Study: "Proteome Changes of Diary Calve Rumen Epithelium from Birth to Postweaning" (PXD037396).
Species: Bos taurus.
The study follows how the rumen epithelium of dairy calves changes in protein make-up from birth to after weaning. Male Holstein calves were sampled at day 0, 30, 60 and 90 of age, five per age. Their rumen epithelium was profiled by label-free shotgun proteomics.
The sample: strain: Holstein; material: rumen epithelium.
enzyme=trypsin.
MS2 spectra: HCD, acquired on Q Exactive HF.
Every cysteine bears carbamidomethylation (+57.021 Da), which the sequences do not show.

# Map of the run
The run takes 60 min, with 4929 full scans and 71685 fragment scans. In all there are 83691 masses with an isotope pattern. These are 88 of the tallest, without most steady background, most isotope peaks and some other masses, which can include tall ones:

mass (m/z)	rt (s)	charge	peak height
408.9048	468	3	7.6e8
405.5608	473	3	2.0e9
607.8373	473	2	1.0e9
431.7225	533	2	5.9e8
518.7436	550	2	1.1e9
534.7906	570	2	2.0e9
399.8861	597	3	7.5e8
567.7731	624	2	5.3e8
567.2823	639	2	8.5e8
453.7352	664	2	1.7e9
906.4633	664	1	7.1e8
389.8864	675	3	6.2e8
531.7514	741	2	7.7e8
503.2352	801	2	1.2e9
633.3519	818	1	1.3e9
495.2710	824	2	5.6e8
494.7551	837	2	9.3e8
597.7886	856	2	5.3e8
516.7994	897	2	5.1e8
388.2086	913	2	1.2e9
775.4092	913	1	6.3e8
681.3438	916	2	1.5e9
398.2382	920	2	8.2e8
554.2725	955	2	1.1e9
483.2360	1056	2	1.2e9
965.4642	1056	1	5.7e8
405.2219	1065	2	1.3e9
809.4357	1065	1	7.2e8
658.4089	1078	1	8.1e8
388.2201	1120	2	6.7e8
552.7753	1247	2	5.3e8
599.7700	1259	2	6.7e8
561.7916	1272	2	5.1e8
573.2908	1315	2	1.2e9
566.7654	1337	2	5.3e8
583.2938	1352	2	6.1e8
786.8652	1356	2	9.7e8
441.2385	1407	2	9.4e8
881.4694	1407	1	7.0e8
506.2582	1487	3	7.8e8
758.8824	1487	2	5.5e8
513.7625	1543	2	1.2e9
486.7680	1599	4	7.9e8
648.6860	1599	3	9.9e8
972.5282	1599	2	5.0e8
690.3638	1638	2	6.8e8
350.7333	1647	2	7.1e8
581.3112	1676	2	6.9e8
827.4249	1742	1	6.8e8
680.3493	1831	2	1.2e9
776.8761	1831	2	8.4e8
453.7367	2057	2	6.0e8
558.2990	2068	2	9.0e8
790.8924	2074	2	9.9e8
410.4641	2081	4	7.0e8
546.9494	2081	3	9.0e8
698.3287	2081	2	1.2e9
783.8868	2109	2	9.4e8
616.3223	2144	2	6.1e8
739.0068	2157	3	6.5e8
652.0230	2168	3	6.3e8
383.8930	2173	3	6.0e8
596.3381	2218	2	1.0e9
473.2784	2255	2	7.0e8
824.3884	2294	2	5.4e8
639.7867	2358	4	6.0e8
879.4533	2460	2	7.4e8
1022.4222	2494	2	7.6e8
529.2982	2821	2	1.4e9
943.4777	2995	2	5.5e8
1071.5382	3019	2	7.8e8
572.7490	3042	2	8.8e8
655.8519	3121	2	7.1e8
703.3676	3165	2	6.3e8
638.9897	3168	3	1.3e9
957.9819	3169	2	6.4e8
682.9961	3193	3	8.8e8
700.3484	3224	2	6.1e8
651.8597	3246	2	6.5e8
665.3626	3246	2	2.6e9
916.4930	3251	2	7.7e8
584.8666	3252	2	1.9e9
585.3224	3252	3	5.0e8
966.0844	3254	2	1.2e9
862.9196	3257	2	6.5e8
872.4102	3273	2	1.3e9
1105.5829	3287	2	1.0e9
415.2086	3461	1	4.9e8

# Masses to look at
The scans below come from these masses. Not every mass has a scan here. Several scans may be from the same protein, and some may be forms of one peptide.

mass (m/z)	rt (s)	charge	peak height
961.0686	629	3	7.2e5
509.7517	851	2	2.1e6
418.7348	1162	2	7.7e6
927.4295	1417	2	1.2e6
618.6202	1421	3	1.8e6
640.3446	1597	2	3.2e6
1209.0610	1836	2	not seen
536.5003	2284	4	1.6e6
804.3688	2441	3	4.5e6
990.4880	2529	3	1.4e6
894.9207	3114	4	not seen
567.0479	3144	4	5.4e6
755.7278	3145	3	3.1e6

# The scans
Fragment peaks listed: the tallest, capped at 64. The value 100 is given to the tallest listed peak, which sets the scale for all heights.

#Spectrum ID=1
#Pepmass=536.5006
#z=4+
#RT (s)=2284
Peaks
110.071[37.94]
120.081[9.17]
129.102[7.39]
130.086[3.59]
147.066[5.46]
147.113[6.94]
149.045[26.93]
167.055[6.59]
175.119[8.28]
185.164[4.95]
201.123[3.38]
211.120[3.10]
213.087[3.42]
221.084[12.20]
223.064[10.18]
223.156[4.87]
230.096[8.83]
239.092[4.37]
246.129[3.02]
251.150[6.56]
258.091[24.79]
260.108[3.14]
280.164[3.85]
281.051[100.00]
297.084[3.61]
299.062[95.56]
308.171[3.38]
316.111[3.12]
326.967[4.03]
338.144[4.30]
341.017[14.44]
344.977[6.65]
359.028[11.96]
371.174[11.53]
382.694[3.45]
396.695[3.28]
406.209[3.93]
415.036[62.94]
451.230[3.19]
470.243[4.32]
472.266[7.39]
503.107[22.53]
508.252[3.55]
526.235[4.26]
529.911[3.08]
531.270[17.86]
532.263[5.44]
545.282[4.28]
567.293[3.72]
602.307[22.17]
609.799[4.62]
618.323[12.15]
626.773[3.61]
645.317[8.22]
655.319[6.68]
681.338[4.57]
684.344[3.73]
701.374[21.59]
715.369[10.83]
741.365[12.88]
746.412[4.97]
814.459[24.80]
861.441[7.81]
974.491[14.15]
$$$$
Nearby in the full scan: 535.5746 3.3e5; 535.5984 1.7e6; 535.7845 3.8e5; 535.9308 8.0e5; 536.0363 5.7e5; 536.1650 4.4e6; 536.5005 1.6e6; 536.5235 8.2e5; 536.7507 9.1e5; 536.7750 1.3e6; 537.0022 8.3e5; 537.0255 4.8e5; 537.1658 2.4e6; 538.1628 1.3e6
Top candidate: HLQEFHVN(deam)GFDHNFCLK 80%; or anything else 20%
From: Galactose mutarotase (GALM, Q5EA79), if the peptide is right
Matched peaks: 147.113 y1 | 567.293 y4 | 681.338 y5 | 626.773 y10^2+ | 251.150 b2 | 508.252 b4 | 655.319 b5 | 396.695 b6^2+ | 526.235 b13^3+ | 129.102 y1-H2O | 130.086 y1-NH3 | 223.156 a2 | 110.071 immonium H | 120.081 immonium F

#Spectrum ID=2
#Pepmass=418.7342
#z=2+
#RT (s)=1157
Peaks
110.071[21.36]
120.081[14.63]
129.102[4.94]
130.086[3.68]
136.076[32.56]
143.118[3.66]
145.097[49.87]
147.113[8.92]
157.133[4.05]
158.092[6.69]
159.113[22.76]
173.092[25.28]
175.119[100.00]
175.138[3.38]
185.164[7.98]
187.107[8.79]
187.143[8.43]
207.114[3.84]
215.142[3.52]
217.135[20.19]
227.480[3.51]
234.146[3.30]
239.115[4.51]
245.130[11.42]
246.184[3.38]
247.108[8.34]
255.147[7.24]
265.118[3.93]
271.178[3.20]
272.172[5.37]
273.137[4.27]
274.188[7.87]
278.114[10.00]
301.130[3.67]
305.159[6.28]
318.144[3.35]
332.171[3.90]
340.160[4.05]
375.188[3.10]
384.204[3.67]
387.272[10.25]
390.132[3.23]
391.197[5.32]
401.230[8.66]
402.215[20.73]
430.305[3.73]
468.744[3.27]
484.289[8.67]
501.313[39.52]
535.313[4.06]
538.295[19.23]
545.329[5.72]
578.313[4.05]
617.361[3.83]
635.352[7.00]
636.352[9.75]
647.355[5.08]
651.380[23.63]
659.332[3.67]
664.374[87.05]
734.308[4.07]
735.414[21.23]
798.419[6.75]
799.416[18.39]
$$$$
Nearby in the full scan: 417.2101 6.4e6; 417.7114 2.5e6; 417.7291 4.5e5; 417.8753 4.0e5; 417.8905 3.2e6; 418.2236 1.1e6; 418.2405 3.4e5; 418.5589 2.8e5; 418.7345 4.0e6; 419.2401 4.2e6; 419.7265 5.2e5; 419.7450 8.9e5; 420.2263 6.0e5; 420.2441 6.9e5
Top candidate: TAYNLVR 99%
From: Coactosin-like protein (COTL1, Q2HJ57)
Matched peaks: 175.119 y1 | 274.188 y2 | 387.272 y3 | 501.313 y4 | 664.374 y5 | 735.414 y6 | 173.092 b2 | 158.092 y1-NH3 | 484.289 y4-NH3 | 647.355 y5-NH3 | 318.144 b3-H2O | 145.097 a2 | 278.114 int(YN) | 391.197 int(YNL) | 136.076 immonium Y

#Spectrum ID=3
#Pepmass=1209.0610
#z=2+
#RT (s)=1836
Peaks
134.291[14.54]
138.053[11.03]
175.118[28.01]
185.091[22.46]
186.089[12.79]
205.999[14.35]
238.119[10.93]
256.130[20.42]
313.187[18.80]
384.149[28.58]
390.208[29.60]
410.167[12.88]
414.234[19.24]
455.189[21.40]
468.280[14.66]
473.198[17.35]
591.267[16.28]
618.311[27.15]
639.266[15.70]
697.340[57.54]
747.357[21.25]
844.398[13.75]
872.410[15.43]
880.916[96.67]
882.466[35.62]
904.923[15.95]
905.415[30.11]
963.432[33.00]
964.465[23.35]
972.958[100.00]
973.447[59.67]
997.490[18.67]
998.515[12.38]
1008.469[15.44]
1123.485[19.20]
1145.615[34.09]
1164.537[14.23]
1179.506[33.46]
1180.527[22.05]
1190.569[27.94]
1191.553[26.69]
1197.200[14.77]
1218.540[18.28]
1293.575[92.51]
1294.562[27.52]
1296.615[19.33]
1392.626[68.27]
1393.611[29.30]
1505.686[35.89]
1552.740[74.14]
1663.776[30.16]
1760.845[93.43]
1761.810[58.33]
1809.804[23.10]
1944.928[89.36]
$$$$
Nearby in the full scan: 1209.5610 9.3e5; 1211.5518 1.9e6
Top candidate: ASADGAPSPGTLVNSESEEEVQSR 99%
From: LRR binding FLII interacting protein 1 (LRRFIP1, A0A3Q1MHP5)
Matched peaks: 175.118 y1 | 390.208 y3 | 618.311 y5 | 747.357 y6 | 963.432 y8 | 1179.506 y10 | 1293.575 y11 | 1392.626 y12 | 1505.686 y13 | 1663.776 y15 | 1760.845 y16 | 880.916 y16^2+ | 1944.928 y18 | 972.958 y18^2+ | 1008.469 y19^2+ | 473.198 b6 | 872.410 y16-NH3^2+ | 964.465 y18-NH3^2+ | 1164.537 y23-H2O^2+ | 384.149 b5-H2O | 455.189 b6-H2O | 639.266 b8-H2O | 185.091 int(PS) | 238.119 int(APS-H2O) | 256.130 int(APS) | 414.234 int(LVNS) | 468.280 int(PGTLV)

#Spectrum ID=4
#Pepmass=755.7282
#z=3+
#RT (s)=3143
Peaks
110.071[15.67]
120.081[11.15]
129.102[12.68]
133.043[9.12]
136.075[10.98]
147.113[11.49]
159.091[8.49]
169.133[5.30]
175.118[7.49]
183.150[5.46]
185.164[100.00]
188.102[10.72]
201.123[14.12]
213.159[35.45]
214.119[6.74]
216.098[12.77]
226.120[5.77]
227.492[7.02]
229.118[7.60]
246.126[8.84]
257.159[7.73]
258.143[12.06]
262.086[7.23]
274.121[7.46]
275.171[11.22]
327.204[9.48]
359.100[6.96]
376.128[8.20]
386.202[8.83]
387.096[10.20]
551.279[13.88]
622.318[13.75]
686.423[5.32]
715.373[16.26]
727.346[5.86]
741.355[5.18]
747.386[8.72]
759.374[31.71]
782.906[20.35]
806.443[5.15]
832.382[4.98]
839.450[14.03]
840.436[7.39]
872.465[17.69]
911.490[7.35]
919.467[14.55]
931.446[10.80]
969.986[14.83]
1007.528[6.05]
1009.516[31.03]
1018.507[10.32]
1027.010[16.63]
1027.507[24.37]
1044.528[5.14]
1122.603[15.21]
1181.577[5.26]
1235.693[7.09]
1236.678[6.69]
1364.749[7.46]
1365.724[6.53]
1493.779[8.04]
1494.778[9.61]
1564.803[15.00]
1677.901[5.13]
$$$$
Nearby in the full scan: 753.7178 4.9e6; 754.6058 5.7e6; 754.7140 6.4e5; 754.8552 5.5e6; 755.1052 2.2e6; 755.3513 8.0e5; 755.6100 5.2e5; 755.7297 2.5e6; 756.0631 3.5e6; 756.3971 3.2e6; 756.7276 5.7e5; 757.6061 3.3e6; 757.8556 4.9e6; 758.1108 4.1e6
Top candidate: LVNTCLAEELLHIHAFEQK 99%
From: BolA-like protein 2 (BOLA2B, A0ABI0NYX0)
Matched peaks: 147.113 y1 | 275.171 y2 | 551.279 y4 | 622.318 y5 | 759.374 y6 | 872.465 y7 | 1009.516 y8 | 1122.603 y9 | 1235.693 y10 | 1364.749 y11 | 1493.779 y12 | 747.386 y12^2+ | 1564.803 y13 | 782.906 y13^2+ | 1677.901 y14 | 839.450 y14^2+ | 919.467 y15^2+ | 969.986 y16^2+ | 1027.010 y17^2+ | 213.159 b2 | 327.204 b3 | 129.102 y1-H2O | 257.159 y2-H2O | 258.143 y2-NH3 | 386.202 y3-H2O | 741.355 y6-H2O | 1018.507 y17-NH3^2+ | 185.164 a2 | 188.102 int(NT-CO) | 214.119 int(VN) | 216.098 int(NT) | 246.126 int(CL-CO) | 262.086 int(TC) | 274.121 int(CL) | 376.128 int(NTC) | 110.071 immonium H | 120.081 immonium F | 133.043 immonium C(cam) | 1027.507 y17^2+ isotope | 1494.778 y12 isotope

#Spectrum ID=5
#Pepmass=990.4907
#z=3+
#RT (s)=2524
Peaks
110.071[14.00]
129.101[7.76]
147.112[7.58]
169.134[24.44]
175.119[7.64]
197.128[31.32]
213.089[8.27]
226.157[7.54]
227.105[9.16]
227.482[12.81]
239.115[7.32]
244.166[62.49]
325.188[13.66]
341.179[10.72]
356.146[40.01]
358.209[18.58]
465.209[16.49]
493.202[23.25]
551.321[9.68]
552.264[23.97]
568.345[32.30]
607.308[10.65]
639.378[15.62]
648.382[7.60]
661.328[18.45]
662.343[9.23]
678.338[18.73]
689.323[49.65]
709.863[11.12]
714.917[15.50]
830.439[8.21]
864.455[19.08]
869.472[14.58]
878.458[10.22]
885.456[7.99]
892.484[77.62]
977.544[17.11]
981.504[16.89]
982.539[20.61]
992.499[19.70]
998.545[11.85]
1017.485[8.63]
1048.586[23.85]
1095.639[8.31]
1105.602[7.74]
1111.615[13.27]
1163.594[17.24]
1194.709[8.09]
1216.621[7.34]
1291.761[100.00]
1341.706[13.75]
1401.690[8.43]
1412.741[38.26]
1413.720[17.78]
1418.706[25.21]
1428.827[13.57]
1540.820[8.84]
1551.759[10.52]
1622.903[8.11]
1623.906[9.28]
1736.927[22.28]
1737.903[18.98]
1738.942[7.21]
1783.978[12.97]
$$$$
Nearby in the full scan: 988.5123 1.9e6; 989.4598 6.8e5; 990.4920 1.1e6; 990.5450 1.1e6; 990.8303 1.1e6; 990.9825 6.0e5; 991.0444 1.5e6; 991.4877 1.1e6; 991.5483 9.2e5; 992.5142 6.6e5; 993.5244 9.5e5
Top candidate: HGIILNSEIATN(deam)GETPDTLNSIASQGSTK 85%; or anything else 15%
From: LRR binding FLII interacting protein 1 (LRRFIP1, A0A3Q1MHP5)
Matched peaks: 147.112 y1 | 607.308 y6 | 678.338 y7 | 878.458 y9 | 992.499 y10 | 1105.602 y11 | 1418.706 y14 | 709.863 y14^2+ | 648.382 b6 | 864.455 b8 | 977.544 b9 | 1048.586 b10 | 661.328 b13^2+ | 1551.759 b15 | 129.101 y1-H2O | 1401.690 y14-NH3 | 1216.621 b24-H2O^2+ | 110.071 immonium H

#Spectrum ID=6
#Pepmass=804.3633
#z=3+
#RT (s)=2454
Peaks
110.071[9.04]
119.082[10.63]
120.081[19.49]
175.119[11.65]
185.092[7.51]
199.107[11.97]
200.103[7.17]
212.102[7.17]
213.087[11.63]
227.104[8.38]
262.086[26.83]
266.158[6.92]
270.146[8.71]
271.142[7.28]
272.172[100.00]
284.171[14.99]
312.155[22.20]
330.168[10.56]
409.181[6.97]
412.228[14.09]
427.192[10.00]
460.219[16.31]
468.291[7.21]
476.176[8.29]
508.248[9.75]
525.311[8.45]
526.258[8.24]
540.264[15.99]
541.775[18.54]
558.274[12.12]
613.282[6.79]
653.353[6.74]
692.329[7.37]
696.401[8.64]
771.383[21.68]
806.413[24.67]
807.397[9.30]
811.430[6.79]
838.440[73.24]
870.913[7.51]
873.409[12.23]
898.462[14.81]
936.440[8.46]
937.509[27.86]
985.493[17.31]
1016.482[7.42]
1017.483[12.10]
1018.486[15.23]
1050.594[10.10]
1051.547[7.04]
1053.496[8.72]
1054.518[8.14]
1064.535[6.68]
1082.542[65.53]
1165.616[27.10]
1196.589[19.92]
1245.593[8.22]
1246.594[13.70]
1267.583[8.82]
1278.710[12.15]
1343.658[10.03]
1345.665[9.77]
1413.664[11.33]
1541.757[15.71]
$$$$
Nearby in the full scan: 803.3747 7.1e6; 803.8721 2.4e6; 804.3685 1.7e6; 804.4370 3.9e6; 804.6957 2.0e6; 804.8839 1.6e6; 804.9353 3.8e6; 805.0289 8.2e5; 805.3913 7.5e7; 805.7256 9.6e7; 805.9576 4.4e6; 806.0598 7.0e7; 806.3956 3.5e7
Top candidate: DTPENNPETPFDFTPENYKR 90%
From: NADH dehydrogenase [ubiquinone] flavoprotein 2, mitochondrial (NDUFV2, P04394)
Matched peaks: 175.119 y1 | 806.413 y6 | 1054.518 y8 | 1413.664 y11 | 870.913 y14^2+ | 692.329 y5-NH3 | 120.081 immonium F

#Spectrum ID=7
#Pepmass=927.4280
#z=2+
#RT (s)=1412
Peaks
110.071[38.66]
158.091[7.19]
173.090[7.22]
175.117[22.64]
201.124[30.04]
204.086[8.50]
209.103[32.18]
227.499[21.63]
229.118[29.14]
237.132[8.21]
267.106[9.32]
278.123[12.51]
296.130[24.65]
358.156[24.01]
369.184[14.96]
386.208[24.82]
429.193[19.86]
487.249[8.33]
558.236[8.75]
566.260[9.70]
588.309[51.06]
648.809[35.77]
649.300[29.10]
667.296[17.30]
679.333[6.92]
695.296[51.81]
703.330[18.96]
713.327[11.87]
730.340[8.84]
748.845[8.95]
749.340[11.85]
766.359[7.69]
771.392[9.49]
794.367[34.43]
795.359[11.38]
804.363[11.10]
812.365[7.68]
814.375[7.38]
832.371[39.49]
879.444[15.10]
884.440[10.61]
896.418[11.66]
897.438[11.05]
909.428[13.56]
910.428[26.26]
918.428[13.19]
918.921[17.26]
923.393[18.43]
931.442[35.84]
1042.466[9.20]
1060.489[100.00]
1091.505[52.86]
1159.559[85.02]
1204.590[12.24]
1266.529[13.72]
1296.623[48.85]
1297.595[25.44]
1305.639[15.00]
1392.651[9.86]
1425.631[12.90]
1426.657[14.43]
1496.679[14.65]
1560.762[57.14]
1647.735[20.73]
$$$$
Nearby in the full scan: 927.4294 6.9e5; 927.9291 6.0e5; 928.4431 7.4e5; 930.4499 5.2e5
Top candidate: DLEAEHVEVEDTTPNR 99%
From: BolA-like protein 2 (BOLA2B, A0ABI0NYX0)
Matched peaks: 175.117 y1 | 386.208 y3 | 487.249 y4 | 588.309 y5 | 703.330 y6 | 832.371 y7 | 931.442 y8 | 1060.489 y9 | 1159.559 y10 | 1296.623 y11 | 648.809 y11^2+ | 1425.631 y12 | 713.327 y12^2+ | 1496.679 y13 | 748.845 y13^2+ | 229.118 b2 | 358.156 b3 | 429.193 b4 | 558.236 b5 | 695.296 b6 | 794.367 b7 | 923.393 b8 | 1266.529 b11 | 158.091 y1-NH3 | 369.184 y3-NH3 | 814.375 y7-H2O | 1042.466 y9-H2O | 804.363 y14-H2O^2+ | 201.124 a2 | 667.296 a6 | 918.428 p-H2O^2+ | 918.921 p-NH3^2+ | 237.132 int(HV) | 267.106 int(EH) | 110.071 immonium H | 749.340 y13^2+ isotope

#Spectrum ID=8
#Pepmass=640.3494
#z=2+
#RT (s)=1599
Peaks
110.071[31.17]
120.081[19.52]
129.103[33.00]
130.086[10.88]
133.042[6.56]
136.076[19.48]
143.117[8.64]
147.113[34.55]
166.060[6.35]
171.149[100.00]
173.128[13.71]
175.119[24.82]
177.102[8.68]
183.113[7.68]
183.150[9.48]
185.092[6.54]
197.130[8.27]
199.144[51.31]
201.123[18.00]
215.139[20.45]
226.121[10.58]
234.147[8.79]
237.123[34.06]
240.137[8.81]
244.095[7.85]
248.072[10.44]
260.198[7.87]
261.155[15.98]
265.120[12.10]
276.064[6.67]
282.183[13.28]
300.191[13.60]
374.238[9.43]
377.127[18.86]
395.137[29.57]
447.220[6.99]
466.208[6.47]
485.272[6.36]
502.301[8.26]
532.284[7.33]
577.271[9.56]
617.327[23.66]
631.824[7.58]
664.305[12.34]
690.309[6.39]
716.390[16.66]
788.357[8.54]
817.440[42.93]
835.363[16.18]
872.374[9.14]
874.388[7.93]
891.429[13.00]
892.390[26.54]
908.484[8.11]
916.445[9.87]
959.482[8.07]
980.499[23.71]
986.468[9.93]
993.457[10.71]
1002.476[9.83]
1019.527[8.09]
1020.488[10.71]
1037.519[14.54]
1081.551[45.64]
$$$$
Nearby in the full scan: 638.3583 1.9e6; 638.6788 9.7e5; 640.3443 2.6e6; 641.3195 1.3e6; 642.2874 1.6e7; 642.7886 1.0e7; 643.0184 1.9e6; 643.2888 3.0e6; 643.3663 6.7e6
Top candidate: VVTYTVDQLNK 99%
From: Endothelial protein C receptor (PROCR, Q28105)
Matched peaks: 147.113 y1 | 261.155 y2 | 374.238 y3 | 502.301 y4 | 617.327 y5 | 716.390 y6 | 817.440 y7 | 980.499 y8 | 1081.551 y9 | 199.144 b2 | 300.191 b3 | 1019.527 b9 | 129.103 y1-H2O | 130.086 y1-NH3 | 485.272 y4-NH3 | 532.284 y9-H2O^2+ | 282.183 b3-H2O | 171.149 a2 | 631.824 p-NH3^2+ | 173.128 int(VT-CO) | 183.113 int(VT-H2O) | 201.123 int(VT) | 237.123 int(TY-CO) | 244.095 int(DQ) | 265.120 int(TY) | 136.076 immonium Y

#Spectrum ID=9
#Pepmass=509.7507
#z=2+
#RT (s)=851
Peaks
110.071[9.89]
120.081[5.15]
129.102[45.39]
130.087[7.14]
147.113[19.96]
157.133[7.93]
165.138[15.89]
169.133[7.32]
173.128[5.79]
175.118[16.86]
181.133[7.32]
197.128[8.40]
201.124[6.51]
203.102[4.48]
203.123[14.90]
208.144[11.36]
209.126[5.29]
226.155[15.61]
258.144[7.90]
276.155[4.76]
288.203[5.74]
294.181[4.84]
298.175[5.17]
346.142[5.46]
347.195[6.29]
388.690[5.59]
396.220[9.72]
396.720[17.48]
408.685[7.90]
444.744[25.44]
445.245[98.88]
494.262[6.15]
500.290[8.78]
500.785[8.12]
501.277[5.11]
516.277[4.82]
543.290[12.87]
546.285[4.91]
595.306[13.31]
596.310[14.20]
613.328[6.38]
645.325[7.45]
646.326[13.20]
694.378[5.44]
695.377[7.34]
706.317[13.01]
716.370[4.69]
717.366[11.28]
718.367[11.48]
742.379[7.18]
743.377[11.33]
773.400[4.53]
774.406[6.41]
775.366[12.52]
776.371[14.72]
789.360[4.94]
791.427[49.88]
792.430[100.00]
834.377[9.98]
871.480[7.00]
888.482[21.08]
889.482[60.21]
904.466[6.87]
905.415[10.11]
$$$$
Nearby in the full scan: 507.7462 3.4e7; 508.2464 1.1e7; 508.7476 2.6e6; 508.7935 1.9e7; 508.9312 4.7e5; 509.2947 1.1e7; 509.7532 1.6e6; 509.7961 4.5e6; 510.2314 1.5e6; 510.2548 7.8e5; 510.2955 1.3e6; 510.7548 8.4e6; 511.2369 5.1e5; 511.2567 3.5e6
Top candidate: LAQCEELR 90%
From: Eukaryotic translation initiation factor 5B (EIF5B, F1N6Y7)
Matched peaks: 175.118 y1 | 288.203 y2 | 546.285 y4 | 706.317 y5 | 834.377 y6 | 905.415 y7 | 408.685 y6-H2O^2+ | 157.133 a2

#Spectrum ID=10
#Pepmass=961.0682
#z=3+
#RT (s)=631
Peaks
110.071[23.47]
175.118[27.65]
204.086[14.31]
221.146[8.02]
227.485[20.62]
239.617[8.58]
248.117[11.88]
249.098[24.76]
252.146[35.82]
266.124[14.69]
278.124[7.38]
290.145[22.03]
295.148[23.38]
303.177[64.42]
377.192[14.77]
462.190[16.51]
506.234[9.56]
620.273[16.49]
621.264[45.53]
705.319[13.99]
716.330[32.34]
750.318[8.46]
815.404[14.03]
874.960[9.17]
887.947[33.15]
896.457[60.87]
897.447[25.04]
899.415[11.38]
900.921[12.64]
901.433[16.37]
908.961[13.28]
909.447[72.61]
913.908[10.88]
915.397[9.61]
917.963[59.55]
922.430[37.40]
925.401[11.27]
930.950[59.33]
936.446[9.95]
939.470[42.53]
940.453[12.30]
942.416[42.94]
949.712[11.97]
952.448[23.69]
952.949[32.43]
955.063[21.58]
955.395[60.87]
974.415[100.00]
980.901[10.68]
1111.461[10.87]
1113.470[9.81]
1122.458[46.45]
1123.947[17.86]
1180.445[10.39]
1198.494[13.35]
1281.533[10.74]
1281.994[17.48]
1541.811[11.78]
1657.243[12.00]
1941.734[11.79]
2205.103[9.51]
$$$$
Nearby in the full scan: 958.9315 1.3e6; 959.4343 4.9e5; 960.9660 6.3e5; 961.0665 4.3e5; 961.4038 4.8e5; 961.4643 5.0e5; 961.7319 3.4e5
Top candidate: QHKEDPGESCVDTEASHPGDSAEDQR 90%
From: LRR binding FLII interacting protein 1 (LRRFIP1, A0A3Q1MHP5)
Matched peaks: 175.118 y1 | 303.177 y2 | 705.319 y6 | 974.415 y9 | 1111.461 y10 | 1198.494 y11 | 750.318 y14^2+ | 980.901 y18^2+ | 1122.458 y21^2+ | 266.124 b2 | 248.117 b2-H2O | 249.098 b2-NH3 | 377.192 b3-NH3 | 506.234 b4-NH3 | 620.273 b5-H2O | 621.264 b5-NH3 | 1123.947 b21-NH3^2+ | 955.063 p-H2O^3+ | 955.395 p-NH3^3+ | 110.071 immonium H

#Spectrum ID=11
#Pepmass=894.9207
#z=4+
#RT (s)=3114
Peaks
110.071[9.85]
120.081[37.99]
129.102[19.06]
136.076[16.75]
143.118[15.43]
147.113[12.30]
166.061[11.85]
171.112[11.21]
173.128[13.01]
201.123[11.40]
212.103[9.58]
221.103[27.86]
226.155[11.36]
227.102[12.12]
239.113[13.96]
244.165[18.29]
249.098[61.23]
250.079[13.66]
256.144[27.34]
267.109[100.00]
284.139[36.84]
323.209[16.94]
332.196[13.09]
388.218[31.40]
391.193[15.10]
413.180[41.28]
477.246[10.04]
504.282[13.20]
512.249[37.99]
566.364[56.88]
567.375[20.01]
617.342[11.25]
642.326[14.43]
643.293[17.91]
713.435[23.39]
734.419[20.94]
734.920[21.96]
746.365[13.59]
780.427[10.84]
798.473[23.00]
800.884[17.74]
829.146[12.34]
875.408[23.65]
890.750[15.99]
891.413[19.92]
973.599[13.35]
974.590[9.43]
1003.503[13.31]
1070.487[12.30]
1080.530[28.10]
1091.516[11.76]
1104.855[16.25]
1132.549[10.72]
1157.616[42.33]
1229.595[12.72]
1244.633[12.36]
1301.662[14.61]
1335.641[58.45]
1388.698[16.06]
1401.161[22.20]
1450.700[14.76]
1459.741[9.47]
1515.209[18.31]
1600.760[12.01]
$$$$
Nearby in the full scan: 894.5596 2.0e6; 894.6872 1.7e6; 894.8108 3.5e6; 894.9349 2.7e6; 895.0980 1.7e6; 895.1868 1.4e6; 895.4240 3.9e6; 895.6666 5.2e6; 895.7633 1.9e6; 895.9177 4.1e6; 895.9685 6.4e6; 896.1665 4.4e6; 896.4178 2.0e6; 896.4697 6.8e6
Top candidate: EHPWE(-h2o)VM(ox)PDLYFYRDPEEIEKEEQAAAEK 20%; or EHP(ox)WE(-h2o)VMPDLYFYRDPEEIEKEEQAAAEK 10%; or anything else 70%
The doubt is over which residue is modified.
From: Small ribosomal subunit protein uS2 (RPSA, P26452), if the peptide is right
Matched peaks, assuming the first: 147.113 y1 | 746.365 y7 | 875.408 y8 | 1003.503 y9 | 1132.549 y10 | 1600.760 y14 | 800.884 y14^2+ | 1091.516 y18^2+ | 1229.595 y20^2+ | 1335.641 y22^2+ | 890.750 y22^3+ | 267.109 b2 | 129.102 y1-H2O | 249.098 b2-H2O | 239.113 a2 | 110.071 immonium H | 120.081 immonium F | 136.076 immonium Y

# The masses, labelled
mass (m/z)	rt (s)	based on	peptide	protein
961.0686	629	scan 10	QHKEDPGESCVDTEASHPGDSAEDQR	LRRFIP1
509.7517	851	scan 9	LAQCEELR	EIF5B
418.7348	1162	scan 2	TAYNLVR	COTL1
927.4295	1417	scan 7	DLEAEHVEVEDTTPNR	BOLA2B
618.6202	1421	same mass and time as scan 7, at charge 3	DLEAEHVEVEDTTPNR	BOLA2B
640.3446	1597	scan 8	VVTYTVDQLNK	PROCR
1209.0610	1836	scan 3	ASADGAPSPGTLVNSESEEEVQSR	LRRFIP1
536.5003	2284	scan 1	HLQEFHVN(deam)GFDHNFCLK (uncertain)	GALM, if the peptide is right
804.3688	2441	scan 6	DTPENNPETPFDFTPENYKR	NDUFV2
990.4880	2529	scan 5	HGIILNSEIATN(deam)GETPDTLNSIASQGSTK	LRRFIP1
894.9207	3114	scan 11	EHPWE(-h2o)VM(ox)PDLYFYRDPEEIEKEEQAAAEK (only a guess)	RPSA, if the peptide is right
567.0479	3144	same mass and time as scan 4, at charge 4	LVNTCLAEELLHIHAFEQK	BOLA2B
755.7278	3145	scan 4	LVNTCLAEELLHIHAFEQK	BOLA2B

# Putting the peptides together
- Scans 3, 5 and 10: 3 peptides of LRR binding FLII interacting protein 1 (LRRFIP1, A0A3Q1MHP5). These scans cover residues 482-510 and 556-605 of its 1086 residues.
- Scans 4 and 7: 2 peptides of BolA-like protein 2 (BOLA2B, A0ABI0NYX0). These scans cover residues 15-30 and 55-73 of its 86 residues.